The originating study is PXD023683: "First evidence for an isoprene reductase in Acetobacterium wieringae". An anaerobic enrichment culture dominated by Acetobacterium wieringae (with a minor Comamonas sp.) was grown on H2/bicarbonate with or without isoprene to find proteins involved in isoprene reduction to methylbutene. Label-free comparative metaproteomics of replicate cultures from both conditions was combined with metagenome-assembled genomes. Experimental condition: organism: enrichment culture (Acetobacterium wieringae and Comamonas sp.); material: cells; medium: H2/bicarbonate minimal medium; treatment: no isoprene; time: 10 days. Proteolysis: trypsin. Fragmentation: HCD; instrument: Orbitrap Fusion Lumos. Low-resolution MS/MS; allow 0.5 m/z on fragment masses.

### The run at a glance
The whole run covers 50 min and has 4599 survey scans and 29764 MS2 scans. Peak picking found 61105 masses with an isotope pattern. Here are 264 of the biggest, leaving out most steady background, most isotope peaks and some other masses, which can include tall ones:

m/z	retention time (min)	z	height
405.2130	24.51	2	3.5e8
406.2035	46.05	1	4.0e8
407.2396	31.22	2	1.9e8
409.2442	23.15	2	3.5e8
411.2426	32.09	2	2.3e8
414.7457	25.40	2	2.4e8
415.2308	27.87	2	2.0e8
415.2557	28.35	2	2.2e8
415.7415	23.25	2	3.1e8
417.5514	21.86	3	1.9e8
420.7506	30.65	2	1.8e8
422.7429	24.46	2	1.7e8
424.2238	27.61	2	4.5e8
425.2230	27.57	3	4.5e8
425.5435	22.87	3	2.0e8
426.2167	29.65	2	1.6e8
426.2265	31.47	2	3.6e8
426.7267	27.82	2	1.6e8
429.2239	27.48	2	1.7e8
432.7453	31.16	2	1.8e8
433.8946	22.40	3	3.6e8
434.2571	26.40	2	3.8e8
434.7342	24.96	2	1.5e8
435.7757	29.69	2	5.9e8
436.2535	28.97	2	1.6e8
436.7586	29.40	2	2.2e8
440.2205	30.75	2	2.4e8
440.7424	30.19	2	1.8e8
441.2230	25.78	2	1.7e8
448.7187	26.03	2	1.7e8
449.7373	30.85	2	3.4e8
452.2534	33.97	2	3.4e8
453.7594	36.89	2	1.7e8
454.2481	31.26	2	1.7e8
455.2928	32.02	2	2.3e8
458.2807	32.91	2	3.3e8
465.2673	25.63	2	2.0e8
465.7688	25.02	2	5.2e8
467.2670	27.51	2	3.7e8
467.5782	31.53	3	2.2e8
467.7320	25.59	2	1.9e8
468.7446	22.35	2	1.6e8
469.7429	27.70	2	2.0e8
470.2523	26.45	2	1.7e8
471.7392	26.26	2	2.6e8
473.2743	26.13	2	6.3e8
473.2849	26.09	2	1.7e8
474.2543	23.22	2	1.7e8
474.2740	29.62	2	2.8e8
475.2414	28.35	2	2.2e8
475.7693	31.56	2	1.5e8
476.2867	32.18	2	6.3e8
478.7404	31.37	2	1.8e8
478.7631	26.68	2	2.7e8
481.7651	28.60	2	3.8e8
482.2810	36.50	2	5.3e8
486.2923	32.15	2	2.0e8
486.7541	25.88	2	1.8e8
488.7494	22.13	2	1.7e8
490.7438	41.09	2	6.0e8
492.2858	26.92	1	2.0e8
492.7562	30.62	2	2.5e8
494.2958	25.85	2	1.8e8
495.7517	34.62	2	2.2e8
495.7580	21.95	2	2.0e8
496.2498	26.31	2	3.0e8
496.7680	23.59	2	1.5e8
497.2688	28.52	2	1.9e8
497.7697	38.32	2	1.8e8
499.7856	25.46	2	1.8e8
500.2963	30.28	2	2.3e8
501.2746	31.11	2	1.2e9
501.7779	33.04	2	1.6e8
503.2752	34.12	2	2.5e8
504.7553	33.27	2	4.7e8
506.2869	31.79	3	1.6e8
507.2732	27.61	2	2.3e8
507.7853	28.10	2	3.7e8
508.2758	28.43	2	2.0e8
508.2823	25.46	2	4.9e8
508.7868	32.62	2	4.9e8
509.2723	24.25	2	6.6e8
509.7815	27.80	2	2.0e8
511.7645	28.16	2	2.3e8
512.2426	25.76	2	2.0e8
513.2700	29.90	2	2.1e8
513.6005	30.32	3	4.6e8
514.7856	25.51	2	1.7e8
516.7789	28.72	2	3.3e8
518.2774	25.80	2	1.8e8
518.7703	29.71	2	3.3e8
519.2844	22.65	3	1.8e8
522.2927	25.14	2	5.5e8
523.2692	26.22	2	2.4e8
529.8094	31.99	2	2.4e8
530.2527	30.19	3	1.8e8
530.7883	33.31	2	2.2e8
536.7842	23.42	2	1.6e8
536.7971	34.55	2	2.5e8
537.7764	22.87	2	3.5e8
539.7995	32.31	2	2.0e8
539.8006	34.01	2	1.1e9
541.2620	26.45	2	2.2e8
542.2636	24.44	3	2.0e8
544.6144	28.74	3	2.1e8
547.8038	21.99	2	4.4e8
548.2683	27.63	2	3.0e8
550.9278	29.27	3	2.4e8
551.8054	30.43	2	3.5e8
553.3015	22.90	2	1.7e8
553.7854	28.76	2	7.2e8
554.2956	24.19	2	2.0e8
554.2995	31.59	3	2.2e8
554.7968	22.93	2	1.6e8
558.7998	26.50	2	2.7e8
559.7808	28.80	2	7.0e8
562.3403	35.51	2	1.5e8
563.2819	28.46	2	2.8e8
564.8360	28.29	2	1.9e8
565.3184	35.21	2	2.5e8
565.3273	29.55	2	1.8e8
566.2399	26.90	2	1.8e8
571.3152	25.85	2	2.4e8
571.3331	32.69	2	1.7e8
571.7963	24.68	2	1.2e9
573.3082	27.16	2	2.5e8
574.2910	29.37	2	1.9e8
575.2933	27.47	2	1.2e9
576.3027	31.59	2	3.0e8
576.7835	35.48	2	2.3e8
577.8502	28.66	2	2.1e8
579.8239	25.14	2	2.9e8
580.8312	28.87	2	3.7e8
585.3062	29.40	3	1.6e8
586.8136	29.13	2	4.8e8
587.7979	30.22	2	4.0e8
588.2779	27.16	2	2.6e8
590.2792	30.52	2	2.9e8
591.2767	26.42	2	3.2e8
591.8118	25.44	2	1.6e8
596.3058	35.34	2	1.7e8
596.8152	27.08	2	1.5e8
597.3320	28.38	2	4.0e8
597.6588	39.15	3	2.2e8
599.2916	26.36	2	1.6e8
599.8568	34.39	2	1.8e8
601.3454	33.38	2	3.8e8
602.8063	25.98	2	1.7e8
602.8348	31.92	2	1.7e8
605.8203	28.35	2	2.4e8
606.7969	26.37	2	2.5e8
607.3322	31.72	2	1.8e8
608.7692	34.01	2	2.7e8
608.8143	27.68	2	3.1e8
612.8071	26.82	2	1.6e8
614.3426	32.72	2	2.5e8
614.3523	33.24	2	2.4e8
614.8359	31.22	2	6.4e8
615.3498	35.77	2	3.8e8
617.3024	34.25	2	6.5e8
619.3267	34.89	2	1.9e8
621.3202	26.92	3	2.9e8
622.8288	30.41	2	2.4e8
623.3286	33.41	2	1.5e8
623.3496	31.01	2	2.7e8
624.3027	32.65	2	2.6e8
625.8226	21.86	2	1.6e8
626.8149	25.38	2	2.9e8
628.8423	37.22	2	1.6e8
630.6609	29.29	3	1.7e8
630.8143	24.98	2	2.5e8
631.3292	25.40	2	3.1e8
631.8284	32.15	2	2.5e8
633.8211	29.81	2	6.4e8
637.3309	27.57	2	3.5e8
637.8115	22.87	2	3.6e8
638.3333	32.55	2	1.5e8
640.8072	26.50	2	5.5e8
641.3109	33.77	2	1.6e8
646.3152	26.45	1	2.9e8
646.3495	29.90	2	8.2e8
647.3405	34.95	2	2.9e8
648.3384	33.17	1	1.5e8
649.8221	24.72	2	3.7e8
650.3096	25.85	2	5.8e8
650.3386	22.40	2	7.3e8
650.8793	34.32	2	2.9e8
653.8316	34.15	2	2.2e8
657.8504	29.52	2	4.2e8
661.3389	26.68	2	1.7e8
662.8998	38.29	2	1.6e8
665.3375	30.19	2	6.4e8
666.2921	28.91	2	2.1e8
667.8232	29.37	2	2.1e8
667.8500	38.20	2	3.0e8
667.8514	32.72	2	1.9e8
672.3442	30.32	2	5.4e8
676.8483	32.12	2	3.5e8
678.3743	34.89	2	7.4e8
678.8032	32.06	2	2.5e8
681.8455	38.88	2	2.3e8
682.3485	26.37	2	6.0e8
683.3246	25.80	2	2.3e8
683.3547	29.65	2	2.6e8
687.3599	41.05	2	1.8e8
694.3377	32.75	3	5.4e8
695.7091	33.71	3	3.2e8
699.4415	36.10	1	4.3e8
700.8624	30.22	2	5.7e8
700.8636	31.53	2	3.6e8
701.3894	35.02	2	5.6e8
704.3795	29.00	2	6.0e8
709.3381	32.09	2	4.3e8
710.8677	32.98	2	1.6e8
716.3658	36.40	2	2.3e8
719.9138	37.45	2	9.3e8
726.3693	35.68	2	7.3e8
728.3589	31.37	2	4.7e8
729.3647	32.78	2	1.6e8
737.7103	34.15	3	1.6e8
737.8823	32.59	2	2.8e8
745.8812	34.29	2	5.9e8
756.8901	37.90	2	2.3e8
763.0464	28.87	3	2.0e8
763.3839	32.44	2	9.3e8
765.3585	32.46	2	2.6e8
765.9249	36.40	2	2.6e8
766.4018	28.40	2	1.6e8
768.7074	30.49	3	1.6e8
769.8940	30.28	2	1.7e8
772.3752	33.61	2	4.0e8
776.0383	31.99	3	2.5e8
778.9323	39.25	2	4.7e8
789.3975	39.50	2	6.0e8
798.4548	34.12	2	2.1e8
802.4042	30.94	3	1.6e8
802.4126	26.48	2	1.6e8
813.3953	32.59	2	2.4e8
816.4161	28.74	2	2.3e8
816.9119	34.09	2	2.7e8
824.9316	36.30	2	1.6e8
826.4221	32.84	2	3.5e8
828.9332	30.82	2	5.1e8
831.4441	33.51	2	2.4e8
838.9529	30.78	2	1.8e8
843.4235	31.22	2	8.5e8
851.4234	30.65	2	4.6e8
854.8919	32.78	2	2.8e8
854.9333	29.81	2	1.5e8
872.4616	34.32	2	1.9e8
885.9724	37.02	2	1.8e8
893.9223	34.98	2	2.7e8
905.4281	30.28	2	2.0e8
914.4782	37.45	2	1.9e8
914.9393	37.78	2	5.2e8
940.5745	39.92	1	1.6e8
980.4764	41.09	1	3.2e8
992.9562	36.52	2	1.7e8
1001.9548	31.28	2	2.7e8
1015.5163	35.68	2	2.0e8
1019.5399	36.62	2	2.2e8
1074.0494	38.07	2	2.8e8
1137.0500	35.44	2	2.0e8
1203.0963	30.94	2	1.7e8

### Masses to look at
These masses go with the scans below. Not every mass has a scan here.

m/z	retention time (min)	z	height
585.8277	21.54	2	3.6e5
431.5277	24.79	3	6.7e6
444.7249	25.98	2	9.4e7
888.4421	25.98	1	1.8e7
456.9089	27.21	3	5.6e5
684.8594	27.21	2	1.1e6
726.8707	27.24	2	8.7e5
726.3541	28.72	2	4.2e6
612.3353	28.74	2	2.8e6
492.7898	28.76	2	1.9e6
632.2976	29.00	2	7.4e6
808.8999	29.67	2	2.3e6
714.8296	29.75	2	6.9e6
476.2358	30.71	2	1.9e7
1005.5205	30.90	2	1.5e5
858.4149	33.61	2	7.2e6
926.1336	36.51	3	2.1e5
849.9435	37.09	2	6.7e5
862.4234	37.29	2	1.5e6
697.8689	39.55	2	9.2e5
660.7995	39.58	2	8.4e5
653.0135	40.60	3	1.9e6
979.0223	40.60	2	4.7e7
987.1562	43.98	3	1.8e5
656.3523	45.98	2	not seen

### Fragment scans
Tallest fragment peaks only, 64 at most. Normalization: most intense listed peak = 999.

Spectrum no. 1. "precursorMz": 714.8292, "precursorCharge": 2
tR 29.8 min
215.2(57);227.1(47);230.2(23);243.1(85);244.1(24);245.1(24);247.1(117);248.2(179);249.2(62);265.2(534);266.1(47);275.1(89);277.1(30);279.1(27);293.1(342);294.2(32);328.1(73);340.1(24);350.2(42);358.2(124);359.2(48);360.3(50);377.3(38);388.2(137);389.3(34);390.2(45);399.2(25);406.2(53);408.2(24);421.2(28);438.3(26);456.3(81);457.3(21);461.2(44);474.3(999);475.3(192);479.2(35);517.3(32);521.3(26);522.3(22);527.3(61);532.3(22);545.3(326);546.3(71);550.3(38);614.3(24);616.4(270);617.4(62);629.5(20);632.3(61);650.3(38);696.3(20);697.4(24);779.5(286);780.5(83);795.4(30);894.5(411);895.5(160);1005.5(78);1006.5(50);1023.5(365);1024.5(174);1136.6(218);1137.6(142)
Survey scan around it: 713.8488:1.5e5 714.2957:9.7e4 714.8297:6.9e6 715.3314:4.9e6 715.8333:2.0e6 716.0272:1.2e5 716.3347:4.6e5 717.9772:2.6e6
Likeliest peptide: EYLEDYAAPETK
Posterior probability: 99%
Peaks accounted for: y2-18 at 230.2, y2 at 248.2, a2 at 265.2, b2-18 at 275.1, b2 at 293.1, y3-17 at 360.3, y3 at 377.3, b3-18 at 388.2, b3-18 13C at 389.3, b3 at 406.2, y4-18 at 456.3, y4 at 474.3, y4 13C at 475.3, b4-18 at 517.3, y5-18 at 527.3, y5 at 545.3, y5 13C at 546.3, y6 at 616.4, y6 13C at 617.4, b5-18 at 632.3, b5 at 650.3, y7 at 779.5, y7 13C at 780.5, b6-18 at 795.4, y8 at 894.5, y8 13C at 895.5, y9-18 at 1005.5, y9 at 1023.5, y9 13C at 1024.5, y10 at 1136.6, y10 13C at 1137.6

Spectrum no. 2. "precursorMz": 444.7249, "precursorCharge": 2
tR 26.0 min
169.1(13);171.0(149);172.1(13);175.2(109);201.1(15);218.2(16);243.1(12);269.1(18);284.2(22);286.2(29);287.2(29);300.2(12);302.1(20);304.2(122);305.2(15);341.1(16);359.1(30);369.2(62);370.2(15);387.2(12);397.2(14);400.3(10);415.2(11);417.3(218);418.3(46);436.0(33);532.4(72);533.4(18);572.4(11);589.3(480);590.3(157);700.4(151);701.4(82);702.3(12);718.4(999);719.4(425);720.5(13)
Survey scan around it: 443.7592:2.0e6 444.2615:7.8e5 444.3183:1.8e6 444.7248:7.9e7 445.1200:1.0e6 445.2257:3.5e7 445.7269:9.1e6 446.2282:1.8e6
Likeliest peptide: GIEGDIER
Posterior probability: 99%
Peaks accounted for: b2 at 171.0, y1 at 175.2, y2-17 at 287.2, y2 at 304.2, y3 at 417.3, y3 13C at 418.3, y4 at 532.4, y4 13C at 533.4, y5 at 589.3, y5 13C at 590.3, y6-18 at 700.4, y6 at 718.4, y6 13C at 719.4

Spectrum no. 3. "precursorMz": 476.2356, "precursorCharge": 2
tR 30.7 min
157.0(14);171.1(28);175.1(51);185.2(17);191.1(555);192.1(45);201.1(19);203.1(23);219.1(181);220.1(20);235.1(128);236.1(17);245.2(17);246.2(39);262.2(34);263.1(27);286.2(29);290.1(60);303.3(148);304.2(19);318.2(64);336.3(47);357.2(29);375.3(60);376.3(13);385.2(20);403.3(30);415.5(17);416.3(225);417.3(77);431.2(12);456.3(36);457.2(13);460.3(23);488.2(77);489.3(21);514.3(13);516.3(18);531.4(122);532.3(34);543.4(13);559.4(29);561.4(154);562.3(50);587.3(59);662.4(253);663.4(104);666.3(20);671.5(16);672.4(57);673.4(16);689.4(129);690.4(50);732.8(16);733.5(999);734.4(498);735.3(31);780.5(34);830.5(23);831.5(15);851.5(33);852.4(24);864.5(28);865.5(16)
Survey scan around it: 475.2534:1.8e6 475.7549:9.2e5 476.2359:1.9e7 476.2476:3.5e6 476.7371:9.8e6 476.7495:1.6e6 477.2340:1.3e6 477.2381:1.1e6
Likeliest peptide: SMAMDIGVK
Posterior probability: 99%
Peaks accounted for: a2 at 191.1, b2 at 219.1, y2 at 246.2, a3 at 262.2, y3-17 at 286.2, b3 at 290.1, y3 at 303.3, b4-18 at 403.3, y4 at 416.3, y4 13C at 417.3, y5 at 531.4, y5 13C at 532.3, y6 at 662.4, y6 13C at 663.4, y7 at 733.5, y7 13C at 734.4, y8 at 864.5, y8 13C at 865.5

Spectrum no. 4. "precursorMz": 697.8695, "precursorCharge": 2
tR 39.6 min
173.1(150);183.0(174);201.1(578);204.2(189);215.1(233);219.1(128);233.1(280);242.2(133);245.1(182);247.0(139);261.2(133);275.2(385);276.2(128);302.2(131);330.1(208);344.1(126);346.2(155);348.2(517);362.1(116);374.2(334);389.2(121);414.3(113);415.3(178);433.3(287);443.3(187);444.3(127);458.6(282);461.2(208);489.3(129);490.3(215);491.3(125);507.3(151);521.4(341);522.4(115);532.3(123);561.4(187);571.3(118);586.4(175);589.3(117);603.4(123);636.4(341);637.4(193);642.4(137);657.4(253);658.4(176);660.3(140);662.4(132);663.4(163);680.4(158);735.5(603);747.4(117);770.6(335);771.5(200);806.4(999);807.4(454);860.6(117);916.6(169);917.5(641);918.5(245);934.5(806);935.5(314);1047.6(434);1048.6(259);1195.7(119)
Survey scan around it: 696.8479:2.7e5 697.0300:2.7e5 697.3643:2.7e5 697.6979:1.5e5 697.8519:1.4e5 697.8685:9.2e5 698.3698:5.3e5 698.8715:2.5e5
Likeliest peptide: EAFLQAVDFVAGK
Posterior probability: 99%
Peaks accounted for: a2 at 173.1, b2 at 201.1, y2 at 204.2, y3 at 275.2, b3-18 at 330.1, b3 at 348.2, y4 at 374.2, a4 at 433.3, b4-18 at 443.3, b4 at 461.2, y5 at 521.4, y5 13C at 522.4, a5 at 561.4, b5-18 at 571.3, b5 at 589.3, y6 at 636.4, b6-18 at 642.4, b6 at 660.3, y7 at 735.5, y8 at 806.4, y8 13C at 807.4, y9-18 at 916.6, y9-17 at 917.5, y9-17 13C at 918.5, y9 at 934.5, y9 13C at 935.5, y10 at 1047.6, y10 13C at 1048.6

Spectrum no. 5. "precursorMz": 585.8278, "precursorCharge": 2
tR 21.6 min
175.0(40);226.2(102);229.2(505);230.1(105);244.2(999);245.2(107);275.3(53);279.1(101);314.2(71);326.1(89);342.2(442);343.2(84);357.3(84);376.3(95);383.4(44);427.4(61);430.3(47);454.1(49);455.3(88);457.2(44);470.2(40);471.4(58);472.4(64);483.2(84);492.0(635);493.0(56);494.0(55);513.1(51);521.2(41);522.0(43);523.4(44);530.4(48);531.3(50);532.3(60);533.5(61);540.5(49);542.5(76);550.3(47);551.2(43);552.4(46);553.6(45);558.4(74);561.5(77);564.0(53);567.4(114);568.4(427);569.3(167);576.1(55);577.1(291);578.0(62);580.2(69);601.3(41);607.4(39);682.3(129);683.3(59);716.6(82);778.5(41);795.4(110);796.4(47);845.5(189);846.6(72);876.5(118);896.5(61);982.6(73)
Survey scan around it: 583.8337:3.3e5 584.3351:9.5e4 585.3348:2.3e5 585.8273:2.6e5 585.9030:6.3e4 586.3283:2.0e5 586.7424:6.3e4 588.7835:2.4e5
Likeliest peptide: STHENLITKK
Posterior probability: 99%
Peaks accounted for: y2 at 275.3, b3 at 326.1, y3 at 376.3, b4 at 455.3, y4-18 at 471.4, y4-17 at 472.4, y8(2+) at 492.0, parent-18(2+) at 577.1, b6 at 682.3, b6 13C at 683.3, y6 at 716.6, b7-17 at 778.5, b7 at 795.4, b7 13C at 796.4, y7 at 845.5, y7 13C at 846.6, b8 at 896.5, y8 at 982.6

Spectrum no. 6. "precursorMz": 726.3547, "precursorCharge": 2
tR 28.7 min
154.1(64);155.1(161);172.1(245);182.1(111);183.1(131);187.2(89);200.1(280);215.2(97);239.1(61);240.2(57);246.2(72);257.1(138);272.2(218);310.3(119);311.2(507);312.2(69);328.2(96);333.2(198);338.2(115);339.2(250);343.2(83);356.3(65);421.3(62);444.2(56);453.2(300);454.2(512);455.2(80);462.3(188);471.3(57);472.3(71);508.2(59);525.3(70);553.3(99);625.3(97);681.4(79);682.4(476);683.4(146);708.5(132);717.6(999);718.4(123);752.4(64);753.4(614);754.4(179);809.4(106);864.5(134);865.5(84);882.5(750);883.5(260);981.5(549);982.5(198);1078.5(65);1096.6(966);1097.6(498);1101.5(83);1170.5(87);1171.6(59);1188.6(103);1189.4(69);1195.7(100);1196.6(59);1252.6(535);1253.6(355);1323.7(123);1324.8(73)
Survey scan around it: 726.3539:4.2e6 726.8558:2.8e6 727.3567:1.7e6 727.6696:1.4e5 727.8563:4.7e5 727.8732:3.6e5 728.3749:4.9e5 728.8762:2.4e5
Likeliest peptide: QAGVDVEAGYESVK
Posterior probability: 99%
Peaks accounted for: a2 at 172.1, b2-18 at 182.1, b2-17 at 183.1, b2 at 200.1, b3-18 at 239.1, y2 at 246.2, b3 at 257.1, a4 at 328.2, y3 at 333.2, b4-18 at 338.2, b4-17 at 339.2, b4 at 356.3, y4-18 at 444.2, b5-18 at 453.2, b5-17 at 454.2, b5-17 13C at 455.2, y4 at 462.3, b5 at 471.3, b6-17 at 553.3, y5 at 625.3, b7-18 at 681.4, y6 at 682.4, y6 13C at 683.4, parent-18(2+) at 717.6, b8-18 at 752.4, y7 at 753.4, y7 13C at 754.4, b9-18 at 809.4, y8-18 at 864.5, y8 at 882.5, y8 13C at 883.5, y9 at 981.5, y9 13C at 982.5, y10-18 at 1078.5, y10 at 1096.6, y10 13C at 1097.6, b11-18 at 1101.5, b12-18 at 1188.6, y11 at 1195.7, y11 13C at 1196.6, y12 at 1252.6, y12 13C at 1253.6, y13 at 1323.7, y13 13C at 1324.8

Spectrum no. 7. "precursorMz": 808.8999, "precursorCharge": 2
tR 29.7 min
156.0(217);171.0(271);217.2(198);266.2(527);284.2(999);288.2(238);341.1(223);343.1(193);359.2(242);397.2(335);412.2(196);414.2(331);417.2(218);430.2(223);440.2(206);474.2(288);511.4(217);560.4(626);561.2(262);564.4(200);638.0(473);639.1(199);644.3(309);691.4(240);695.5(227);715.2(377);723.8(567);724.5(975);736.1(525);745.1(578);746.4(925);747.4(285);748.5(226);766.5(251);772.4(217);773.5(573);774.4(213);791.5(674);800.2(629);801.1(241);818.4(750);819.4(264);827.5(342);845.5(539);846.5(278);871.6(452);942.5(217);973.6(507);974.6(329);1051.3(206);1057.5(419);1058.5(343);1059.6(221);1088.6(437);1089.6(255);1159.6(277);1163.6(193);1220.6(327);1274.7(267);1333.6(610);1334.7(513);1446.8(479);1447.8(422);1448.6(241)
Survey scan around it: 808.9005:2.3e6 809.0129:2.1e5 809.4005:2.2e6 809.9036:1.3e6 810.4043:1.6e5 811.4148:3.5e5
Likeliest peptide: AVGDDADKVADYLHK
Posterior probability: 99%
Peaks accounted for: y2-18 at 266.2, y2 at 284.2, b4 at 343.1, y3 at 397.2, a5 at 430.2, b5-18 at 440.2, b6-18 at 511.4, y4 at 560.4, y4 13C at 561.2, y11(2+) at 638.0, b7 at 644.3, y12(2+) at 695.5, y13(2+) at 723.8, b14(2+) at 736.1, y6 at 746.4, y6 13C at 747.4, b8 at 772.4, y14(2+) at 773.5, parent-18(2+) at 800.2, y7 at 845.5, y7 13C at 846.5, b9 at 871.6, b10 at 942.5, y8 at 973.6, y8 13C at 974.6, b11 at 1057.5, b11 13C at 1058.5, y9 at 1088.6, y9 13C at 1089.6, y10 at 1159.6, b12 at 1220.6, y11 at 1274.7, b13 at 1333.6, b13 13C at 1334.7, y13 at 1446.8, y13 13C at 1447.8

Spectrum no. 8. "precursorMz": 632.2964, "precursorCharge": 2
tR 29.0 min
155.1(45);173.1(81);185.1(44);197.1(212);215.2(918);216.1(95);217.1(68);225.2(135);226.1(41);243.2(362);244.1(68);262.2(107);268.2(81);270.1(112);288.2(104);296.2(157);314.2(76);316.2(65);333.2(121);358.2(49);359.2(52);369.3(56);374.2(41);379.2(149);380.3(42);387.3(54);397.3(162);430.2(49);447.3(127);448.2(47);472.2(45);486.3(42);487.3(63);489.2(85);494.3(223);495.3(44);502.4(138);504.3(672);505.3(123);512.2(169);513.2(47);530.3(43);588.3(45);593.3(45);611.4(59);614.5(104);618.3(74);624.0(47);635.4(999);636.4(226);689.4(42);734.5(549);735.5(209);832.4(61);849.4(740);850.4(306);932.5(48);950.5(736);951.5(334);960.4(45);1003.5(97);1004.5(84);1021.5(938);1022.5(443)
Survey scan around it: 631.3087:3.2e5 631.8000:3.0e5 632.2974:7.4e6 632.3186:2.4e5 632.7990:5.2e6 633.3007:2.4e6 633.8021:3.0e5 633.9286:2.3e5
Likeliest peptide: ELATDVMGNADK
Posterior probability: 99%
Peaks accounted for: a2 at 215.2, b2-18 at 225.2, b2 at 243.2, y2 at 262.2, b3-18 at 296.2, b3 at 314.2, y3-17 at 316.2, y3 at 333.2, a4 at 387.3, b4-18 at 397.3, y4-17 at 430.2, y4 at 447.3, y4 13C at 448.2, y5-18 at 486.3, y5-17 at 487.3, a5 or y10-18(2+) at 502.4, y5 at 504.3, y5 13C at 505.3, b5-18 at 512.2, b5 at 530.3, b6-18 at 611.4, y6-17 at 618.3, y6 at 635.4, y6 13C at 636.4, y7 at 734.5, y7 13C at 735.5, y8-17 at 832.4, y8 at 849.4, y8 13C at 850.4, y9-18 at 932.5, y9 at 950.5, y9 13C at 951.5, y10-18 at 1003.5, y10 at 1021.5, y10 13C at 1022.5

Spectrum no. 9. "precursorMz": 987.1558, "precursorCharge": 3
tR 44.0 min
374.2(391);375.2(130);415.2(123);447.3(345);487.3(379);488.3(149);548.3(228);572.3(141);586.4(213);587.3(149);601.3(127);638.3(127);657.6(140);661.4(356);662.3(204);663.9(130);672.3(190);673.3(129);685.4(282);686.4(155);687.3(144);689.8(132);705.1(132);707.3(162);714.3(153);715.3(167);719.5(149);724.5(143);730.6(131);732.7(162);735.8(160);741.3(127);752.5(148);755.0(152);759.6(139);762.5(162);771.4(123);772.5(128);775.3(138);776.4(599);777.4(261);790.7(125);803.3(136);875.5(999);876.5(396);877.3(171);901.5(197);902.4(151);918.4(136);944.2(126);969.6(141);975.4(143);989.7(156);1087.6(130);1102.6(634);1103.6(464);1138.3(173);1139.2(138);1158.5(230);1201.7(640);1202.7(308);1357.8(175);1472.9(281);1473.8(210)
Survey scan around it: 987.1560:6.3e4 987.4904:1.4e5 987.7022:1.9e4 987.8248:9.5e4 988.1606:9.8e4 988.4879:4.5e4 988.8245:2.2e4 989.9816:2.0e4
Likeliest peptide: VVPFELPMGEGEAMN(deam)GVVNIVDLTGSQR
Posterior probability: 85%
Peaks accounted for: y4 at 447.3, y5 at 548.3, b5 at 572.3, y6 at 661.4, b6 at 685.4, b6 13C at 686.4, y7 at 776.4, y7 13C at 777.4, y8 at 875.5, y8 13C at 876.5, y10 at 1102.6, y10 13C at 1103.6, y22(2+) at 1138.3, y11 at 1201.7, y11 13C at 1202.7, y13 at 1357.8, y14 at 1472.9, y14 13C at 1473.8

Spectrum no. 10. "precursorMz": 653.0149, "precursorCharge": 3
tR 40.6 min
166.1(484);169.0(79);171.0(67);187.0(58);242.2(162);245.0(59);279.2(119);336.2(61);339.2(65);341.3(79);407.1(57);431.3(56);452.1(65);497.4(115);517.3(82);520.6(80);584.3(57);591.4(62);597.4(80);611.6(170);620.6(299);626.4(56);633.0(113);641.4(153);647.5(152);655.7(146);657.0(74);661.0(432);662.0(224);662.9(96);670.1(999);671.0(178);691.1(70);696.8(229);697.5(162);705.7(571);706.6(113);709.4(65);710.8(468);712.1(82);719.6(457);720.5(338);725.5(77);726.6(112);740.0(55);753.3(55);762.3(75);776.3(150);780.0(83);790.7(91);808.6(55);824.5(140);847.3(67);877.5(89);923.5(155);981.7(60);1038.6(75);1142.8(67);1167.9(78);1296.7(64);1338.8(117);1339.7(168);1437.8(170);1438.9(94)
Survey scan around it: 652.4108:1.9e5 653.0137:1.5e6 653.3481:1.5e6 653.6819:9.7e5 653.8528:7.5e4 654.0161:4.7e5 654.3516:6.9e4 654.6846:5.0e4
Likeliest peptide: VPAAEKIDVDENGVIAGLF
Posterior probability: 99%
Peaks accounted for: y1 at 166.1, y2 at 279.2, y3 at 336.2, b4 at 339.2, b11(2+) at 584.3, b12(2+) at 641.4, b13-18(2+) at 661.0, b13(2+) at 670.1, b7 at 709.4, b14-18(2+) or b14-17(2+) at 710.8, b14(2+) at 719.6, b15(2+) at 776.3, y8 at 790.7, b8 at 824.5, b9 at 923.5, b10 at 1038.6, b13 at 1338.8, b14 at 1437.8, b14 13C at 1438.9

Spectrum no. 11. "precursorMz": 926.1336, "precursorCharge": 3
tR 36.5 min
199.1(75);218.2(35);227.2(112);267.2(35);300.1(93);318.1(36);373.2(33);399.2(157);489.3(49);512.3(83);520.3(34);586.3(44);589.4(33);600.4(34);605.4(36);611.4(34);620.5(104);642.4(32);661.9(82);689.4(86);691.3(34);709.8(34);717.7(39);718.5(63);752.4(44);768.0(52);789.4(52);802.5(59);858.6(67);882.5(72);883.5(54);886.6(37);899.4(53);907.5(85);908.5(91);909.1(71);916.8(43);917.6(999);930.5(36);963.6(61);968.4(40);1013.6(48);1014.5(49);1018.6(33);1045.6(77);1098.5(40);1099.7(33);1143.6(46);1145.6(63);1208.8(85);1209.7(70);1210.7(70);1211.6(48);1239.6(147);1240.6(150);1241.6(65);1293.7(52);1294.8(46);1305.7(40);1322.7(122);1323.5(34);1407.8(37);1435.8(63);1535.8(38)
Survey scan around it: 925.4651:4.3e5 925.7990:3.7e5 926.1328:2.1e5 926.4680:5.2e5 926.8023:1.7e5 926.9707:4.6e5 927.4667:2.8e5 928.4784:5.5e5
Likeliest peptide: ILVPSPHVATYDLQPEMSAYEVADK at M+3
Posterior probability: 65%
Peaks accounted for: a2 at 199.1, b2 at 227.2, b6-18 at 589.4, y11(2+) at 620.5, b14(2+) at 768.0, y8 at 882.5, y16(2+) at 930.5, y9 at 1013.6, y11 at 1239.6, b12 at 1293.7, b12 13C at 1294.8

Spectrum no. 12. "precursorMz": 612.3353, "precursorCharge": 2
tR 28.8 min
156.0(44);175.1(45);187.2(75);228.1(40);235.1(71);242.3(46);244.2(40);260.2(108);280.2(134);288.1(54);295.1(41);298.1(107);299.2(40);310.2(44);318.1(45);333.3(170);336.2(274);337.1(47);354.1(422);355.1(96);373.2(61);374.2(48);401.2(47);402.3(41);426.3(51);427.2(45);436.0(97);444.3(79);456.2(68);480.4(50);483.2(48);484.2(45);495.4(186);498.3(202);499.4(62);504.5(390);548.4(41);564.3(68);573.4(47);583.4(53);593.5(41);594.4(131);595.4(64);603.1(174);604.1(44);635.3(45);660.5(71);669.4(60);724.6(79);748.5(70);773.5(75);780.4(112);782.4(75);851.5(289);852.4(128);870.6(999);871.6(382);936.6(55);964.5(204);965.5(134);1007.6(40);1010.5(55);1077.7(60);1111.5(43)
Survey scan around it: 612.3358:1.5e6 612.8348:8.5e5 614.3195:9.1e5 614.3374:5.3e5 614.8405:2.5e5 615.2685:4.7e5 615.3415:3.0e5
Likeliest peptide: SEHPLSEAIIK
Posterior probability: 99%
Peaks accounted for: y2-18 at 242.3, y2 at 260.2, b3-18 at 336.2, b3 at 354.1, b3 13C at 355.1, y3 at 373.2, y8(2+) at 436.0, y4 at 444.3, y9-18(2+) at 495.4, y9(2+) at 504.5, b5 at 564.3, y5 at 573.4, parent-18(2+) at 603.1, y6 at 660.5, y7 at 773.5, b7 at 780.4, b8 at 851.5, b8 13C at 852.4, y8 at 870.6, y8 13C at 871.6, b9 at 964.5, b9 13C at 965.5, y9 at 1007.6, b10 at 1077.7

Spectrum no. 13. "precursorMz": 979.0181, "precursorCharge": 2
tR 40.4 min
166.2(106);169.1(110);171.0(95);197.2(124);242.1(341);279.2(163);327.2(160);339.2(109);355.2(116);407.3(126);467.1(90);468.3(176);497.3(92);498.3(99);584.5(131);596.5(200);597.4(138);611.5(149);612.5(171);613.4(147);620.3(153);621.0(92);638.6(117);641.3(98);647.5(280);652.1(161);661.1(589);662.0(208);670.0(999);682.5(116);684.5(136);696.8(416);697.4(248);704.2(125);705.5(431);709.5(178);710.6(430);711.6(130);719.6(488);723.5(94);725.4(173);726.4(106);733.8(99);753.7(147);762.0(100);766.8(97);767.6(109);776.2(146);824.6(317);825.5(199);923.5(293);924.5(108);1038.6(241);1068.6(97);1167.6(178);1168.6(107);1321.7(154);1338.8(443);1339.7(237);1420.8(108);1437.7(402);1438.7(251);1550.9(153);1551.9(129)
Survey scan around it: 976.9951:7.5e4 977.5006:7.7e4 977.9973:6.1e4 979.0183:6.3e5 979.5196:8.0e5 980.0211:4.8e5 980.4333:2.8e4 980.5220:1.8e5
The same neutral mass as scan 10, in a different charge state and at about the same time. Shared peaks include that scan's b11(2+), b12(2+), b13, b13(2+), b14, b14(2+), y1 and y2.
Likeliest peptide: VPAAEKIDVDENGVIAGLF
Posterior probability: 99%
Peaks accounted for: y1 at 166.2, a2 at 169.1, b2 at 197.2, y2 at 279.2, b4 at 339.2, y4 at 407.3, b5 at 468.3, b11(2+) at 584.5, b6 at 596.5, b12(2+) at 641.3, b13(2+) at 670.0, b7 at 709.5, b14(2+) at 719.6, b8 at 824.6, b8 13C at 825.5, b9 at 923.5, b9 13C at 924.5, b10 at 1038.6, b11 at 1167.6, b11 13C at 1168.6, b13-17 at 1321.7, b13 at 1338.8, b13 13C at 1339.7, b14 at 1437.7, b14 13C at 1438.7, b15 at 1550.9, b15 13C at 1551.9

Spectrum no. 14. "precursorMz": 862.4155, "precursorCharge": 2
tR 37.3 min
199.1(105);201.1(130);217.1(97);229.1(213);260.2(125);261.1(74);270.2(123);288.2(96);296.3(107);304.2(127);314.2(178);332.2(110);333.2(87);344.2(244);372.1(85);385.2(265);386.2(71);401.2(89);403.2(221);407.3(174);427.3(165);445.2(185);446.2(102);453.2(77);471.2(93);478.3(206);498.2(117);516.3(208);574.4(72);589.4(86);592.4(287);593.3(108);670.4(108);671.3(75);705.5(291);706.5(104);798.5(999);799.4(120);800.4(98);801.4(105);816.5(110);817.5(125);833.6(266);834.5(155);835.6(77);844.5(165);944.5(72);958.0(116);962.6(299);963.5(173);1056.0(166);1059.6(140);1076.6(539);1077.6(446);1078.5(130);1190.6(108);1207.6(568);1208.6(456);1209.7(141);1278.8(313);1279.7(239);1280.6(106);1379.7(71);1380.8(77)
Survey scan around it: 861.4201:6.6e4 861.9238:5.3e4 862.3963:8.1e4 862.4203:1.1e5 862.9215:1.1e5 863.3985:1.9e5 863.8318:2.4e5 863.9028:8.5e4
Likeliest peptide: LDDTAMN(deam)EQLNAFIK
Posterior probability: 95%
Peaks accounted for: a2 at 201.1, b2 at 229.1, y2 at 260.2, b3 at 344.2, y3 at 407.3, b4-18 at 427.3, b4 at 445.2, y4 at 478.3, b5-18 at 498.2, b5 at 516.3, y5-18 at 574.4, y5 at 592.4, y5 13C at 593.3, y6 at 705.5, y6 13C at 706.5, y7-17 at 816.5, y7 at 833.6, y7 13C at 834.5, y8-18 at 944.5, y8 at 962.6, y8 13C at 963.5, y9-18 at 1059.6, y9 at 1077.6, y9 13C at 1078.5, y10-18 at 1190.6, y10 at 1208.6, y10 13C at 1209.7, y11 at 1279.7, y11 13C at 1280.6, y12 at 1380.8

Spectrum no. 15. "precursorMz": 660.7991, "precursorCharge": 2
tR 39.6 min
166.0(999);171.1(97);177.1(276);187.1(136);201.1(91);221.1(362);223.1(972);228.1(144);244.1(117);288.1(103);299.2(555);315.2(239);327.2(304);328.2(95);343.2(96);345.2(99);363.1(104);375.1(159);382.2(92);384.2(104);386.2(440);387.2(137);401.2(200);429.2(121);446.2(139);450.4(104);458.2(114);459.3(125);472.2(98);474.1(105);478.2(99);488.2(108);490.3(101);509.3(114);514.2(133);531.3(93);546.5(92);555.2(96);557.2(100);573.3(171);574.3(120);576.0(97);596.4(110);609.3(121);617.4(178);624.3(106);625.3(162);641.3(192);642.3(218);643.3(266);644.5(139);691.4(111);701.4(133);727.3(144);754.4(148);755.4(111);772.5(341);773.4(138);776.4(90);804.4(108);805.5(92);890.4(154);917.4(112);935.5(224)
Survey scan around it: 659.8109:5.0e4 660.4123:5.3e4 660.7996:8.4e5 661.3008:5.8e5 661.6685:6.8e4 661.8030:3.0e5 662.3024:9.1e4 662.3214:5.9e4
Likeliest peptide: LGGVMDQAYYGF
Posterior probability: 99%
Peaks accounted for: y1 at 166.0, b2 at 171.1, y2 at 223.1, b3 at 228.1, a4 at 299.2, b4 at 327.2, y3 at 386.2, y3 13C at 387.2, b5 at 458.2, y4-18 at 531.3, b6-18 at 555.2, b6 at 573.3, b7 at 701.4, b8-18 at 754.4, b8 at 772.5, b8 13C at 773.4, b9-18 at 917.4, b9 at 935.5

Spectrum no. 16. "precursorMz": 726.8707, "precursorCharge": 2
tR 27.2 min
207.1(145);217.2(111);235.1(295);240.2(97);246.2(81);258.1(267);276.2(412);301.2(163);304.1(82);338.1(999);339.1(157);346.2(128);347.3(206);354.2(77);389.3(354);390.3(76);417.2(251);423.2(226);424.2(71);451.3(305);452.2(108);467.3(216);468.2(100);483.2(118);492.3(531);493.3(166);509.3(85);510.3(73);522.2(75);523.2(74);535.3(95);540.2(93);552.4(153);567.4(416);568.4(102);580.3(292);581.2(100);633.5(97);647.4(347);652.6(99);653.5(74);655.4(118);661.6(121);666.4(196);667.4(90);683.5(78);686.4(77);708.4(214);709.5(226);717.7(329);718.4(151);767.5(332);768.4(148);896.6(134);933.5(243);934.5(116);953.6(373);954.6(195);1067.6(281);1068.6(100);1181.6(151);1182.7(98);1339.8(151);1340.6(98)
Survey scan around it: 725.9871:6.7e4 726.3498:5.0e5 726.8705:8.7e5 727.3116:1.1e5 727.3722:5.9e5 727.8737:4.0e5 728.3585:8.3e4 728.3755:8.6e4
Likeliest peptide: IGTNNGETVGYTVK
Posterior probability: 99%
Peaks accounted for: y2 at 246.2, y3 at 347.3, b5-17 at 483.2, y4-18 at 492.3, y4 at 510.3, y5 at 567.4, y5 13C at 568.4, y6 at 666.4, y6 13C at 667.4, b7 at 686.4, parent-18(2+) at 717.7, y7 at 767.5, y7 13C at 768.4, y8 at 896.6, y9 at 953.6, y9 13C at 954.6, y10 at 1067.6, y10 13C at 1068.6, y11 at 1181.6, y11 13C at 1182.7, y13 at 1339.8, y13 13C at 1340.6

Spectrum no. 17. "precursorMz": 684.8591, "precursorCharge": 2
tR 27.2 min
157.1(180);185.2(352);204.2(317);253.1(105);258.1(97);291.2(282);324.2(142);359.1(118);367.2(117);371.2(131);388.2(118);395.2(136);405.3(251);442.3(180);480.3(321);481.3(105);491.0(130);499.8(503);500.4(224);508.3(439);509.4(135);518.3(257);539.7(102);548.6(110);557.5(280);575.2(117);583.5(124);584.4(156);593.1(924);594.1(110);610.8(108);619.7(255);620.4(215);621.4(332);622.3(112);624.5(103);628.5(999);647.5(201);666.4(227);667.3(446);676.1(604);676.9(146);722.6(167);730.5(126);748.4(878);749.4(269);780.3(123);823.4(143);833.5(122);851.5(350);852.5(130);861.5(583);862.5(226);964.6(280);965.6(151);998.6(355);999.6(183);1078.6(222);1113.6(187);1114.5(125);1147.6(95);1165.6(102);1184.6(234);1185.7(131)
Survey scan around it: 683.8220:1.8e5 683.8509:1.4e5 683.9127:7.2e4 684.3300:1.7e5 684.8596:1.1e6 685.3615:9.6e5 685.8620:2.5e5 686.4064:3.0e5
Likeliest peptide: IAADHLTELNSGK
Posterior probability: 99%
Peaks accounted for: a2 at 157.1, b2 at 185.2, y2 at 204.2, y3 at 291.2, y6(2+) at 324.2, b4 at 371.2, y4-17 at 388.2, y4 at 405.3, a5 at 480.3, y9(2+) at 499.8, b5 at 508.3, b5 13C at 509.4, y5 at 518.3, y10(2+) at 557.5, y11(2+) at 593.1, b6 at 621.4, b6 13C at 622.3, y12(2+) at 628.5, y6 at 647.5, parent-18(2+) at 676.1, b7 at 722.6, y7 at 748.4, y7 13C at 749.4, b8-18 at 833.5, b8 at 851.5, b8 13C at 852.5, y8 at 861.5, y8 13C at 862.5, b9 at 964.6, b9 13C at 965.6, y9 at 998.6, y9 13C at 999.6, b10 at 1078.6, y10 at 1113.6, y10 13C at 1114.5, b11-18 at 1147.6, b11 at 1165.6, y11 at 1184.6, y11 13C at 1185.7

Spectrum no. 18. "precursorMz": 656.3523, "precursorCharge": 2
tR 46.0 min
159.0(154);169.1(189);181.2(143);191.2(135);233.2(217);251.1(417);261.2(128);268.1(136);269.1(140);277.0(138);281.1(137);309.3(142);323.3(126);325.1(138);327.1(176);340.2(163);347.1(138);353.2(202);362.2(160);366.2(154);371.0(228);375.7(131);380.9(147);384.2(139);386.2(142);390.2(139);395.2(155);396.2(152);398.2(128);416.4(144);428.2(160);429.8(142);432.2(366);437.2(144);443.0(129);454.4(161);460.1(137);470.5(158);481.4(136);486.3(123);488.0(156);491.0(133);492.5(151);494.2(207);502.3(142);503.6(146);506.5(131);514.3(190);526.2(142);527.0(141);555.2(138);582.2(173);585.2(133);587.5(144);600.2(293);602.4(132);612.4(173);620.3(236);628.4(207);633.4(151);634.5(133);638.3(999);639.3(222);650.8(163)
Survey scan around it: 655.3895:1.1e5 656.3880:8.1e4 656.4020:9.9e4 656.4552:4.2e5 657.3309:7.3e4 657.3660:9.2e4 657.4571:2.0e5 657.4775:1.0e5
Likeliest peptide: no reliable match

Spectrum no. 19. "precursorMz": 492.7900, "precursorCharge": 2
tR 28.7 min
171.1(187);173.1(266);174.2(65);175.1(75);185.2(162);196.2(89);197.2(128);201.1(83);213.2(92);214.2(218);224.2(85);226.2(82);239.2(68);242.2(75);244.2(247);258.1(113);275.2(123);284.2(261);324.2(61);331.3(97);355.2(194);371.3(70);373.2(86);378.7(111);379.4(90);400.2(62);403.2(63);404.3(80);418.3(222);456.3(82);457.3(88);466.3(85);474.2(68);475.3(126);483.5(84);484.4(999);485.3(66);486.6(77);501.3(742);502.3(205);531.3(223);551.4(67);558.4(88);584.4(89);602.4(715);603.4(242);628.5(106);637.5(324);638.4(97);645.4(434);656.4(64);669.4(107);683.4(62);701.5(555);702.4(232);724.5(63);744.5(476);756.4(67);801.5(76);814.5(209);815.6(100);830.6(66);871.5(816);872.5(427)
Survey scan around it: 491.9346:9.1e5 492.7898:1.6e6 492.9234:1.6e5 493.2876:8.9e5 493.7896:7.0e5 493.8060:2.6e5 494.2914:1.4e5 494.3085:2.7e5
Likeliest peptide: IGLVTPEQK
Posterior probability: 99%
Peaks accounted for: b2 at 171.1, y4-18(2+) at 242.2, y2-17 at 258.1, y2 at 275.2, b3 at 284.2, y3 at 404.3, b5-18 at 466.3, y4 at 501.3, y4 13C at 502.3, y5-18 at 584.4, y5 at 602.4, y5 13C at 603.4, y6-18 at 683.4, y6 at 701.5, y6 13C at 702.4, y7 at 814.5, y7 13C at 815.6, y8 at 871.5, y8 13C at 872.5

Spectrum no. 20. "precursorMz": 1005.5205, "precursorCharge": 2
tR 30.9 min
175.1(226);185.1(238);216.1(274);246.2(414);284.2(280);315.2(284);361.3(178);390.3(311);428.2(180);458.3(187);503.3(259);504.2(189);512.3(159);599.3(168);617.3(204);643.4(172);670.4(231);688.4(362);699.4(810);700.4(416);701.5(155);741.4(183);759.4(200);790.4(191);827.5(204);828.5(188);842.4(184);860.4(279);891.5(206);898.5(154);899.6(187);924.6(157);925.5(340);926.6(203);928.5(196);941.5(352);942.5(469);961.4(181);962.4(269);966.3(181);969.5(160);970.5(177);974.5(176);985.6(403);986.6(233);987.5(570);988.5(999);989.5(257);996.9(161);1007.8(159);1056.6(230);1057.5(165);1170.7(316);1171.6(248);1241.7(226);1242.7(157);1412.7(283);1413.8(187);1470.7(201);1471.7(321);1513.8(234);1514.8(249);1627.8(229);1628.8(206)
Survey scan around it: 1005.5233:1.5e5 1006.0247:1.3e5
Likeliest peptide: ALVVNTGNANAGTGAPGLADAR
Posterior probability: 99%
Peaks accounted for: y1 at 175.1, b2 at 185.1, y2 at 246.2, b3 at 284.2, y3 at 361.3, y7 at 699.4, y7 13C at 700.4, a8 at 741.4, y9 at 827.5, y10 at 928.5, y11 at 985.6, y11 13C at 986.6, y12 at 1056.6, y12 13C at 1057.5, y13 at 1170.7, y13 13C at 1171.6, y14 at 1241.7, y14 13C at 1242.7, y16 at 1412.7, y16 13C at 1413.8, y17 at 1513.8, y17 13C at 1514.8, y18 at 1627.8, y18 13C at 1628.8

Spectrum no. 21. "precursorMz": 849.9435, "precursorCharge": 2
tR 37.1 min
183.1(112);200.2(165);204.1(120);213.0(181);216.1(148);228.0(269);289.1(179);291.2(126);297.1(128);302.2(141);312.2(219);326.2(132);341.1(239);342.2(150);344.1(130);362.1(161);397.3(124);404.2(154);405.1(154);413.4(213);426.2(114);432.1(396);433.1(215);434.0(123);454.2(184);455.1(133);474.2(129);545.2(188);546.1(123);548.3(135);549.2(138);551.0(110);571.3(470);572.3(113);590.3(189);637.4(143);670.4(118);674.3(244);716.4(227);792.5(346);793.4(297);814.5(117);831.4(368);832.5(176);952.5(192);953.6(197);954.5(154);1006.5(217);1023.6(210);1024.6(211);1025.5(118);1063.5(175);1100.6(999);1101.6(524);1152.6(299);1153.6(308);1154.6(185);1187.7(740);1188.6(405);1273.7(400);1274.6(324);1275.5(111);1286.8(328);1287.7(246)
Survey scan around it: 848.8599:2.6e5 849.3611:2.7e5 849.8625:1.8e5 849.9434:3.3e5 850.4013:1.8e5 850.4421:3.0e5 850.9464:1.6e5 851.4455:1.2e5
Likeliest peptide: NLGQVSPGDFIPVAER
Posterior probability: 99%
Peaks accounted for: a2 at 200.2, b2 at 228.0, b4 at 413.4, y4 at 474.2, y10(2+) at 551.0, y5 at 571.3, y5 13C at 572.3, y7-17 at 814.5, y7 at 831.4, y7 13C at 832.5, y10 at 1100.6, y10 13C at 1101.6, y11 at 1187.7, y11 13C at 1188.6, y12 at 1286.8, y12 13C at 1287.7

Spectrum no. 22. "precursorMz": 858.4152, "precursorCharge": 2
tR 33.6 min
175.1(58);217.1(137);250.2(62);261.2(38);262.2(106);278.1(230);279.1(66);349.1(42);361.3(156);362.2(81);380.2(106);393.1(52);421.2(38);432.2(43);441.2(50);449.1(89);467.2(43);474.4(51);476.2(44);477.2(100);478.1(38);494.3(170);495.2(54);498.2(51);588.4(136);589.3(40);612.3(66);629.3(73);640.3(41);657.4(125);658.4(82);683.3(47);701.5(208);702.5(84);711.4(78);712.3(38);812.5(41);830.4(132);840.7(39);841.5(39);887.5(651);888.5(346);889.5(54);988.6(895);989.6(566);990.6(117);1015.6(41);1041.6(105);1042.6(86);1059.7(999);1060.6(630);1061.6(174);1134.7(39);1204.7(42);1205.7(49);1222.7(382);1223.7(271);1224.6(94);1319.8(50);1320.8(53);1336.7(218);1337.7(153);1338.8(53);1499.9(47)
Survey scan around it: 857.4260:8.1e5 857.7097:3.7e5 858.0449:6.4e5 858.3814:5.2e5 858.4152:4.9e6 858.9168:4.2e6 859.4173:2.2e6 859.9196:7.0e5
Likeliest peptide: TDYNYATGELNIVSR
Posterior probability: 99%
Peaks accounted for: y1 at 175.1, b2 at 217.1, y2 at 262.2, y3 at 361.3, b3 at 380.2, y4 at 474.4, b4-18 at 476.2, b4-17 at 477.2, b4-17 13C at 478.1, b4 at 494.3, b4 13C at 495.2, y5 at 588.4, y5 13C at 589.3, a5 at 629.3, b5-17 at 640.3, b5 at 657.4, y6 at 701.5, y6 13C at 702.5, b6-17 at 711.4, b6-17 13C at 712.3, y7 at 830.4, y8 at 887.5, y8 13C at 888.5, y9 at 988.6, y9 13C at 989.6, b9 at 1015.6, y10-18 at 1041.6, y10 at 1059.7, y10 13C at 1060.6, y11-18 at 1204.7, y11-17 at 1205.7, y11 at 1222.7, y11 13C at 1223.7, y12-17 at 1319.8, y12 at 1336.7, y12 13C at 1337.7, y13 at 1499.9

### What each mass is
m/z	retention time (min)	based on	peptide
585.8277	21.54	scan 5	STHENLITKK
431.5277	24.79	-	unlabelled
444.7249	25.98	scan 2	GIEGDIER
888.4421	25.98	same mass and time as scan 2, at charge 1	GIEGDIER
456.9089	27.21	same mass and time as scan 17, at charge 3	IAADHLTELNSGK
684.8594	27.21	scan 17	IAADHLTELNSGK
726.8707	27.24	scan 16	IGTNNGETVGYTVK
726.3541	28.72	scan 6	QAGVDVEAGYESVK
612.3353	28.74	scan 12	SEHPLSEAIIK
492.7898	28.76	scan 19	IGLVTPEQK
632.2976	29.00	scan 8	ELATDVMGNADK
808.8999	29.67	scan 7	AVGDDADKVADYLHK
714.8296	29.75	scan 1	EYLEDYAAPETK
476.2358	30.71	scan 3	SMAMDIGVK
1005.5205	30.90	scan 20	ALVVNTGNANAGTGAPGLADAR
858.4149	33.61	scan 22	TDYNYATGELNIVSR
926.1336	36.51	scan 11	ILVPSPHVATYDLQPEMSAYEVADK at M+3 (uncertain)
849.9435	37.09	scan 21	NLGQVSPGDFIPVAER
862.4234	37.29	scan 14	LDDTAMN(deam)EQLNAFIK
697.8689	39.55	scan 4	EAFLQAVDFVAGK
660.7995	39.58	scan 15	LGGVMDQAYYGF
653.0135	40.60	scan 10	VPAAEKIDVDENGVIAGLF
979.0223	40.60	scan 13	VPAAEKIDVDENGVIAGLF
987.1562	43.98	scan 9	VVPFELPMGEGEAMN(deam)GVVNIVDLTGSQR
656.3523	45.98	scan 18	unlabelled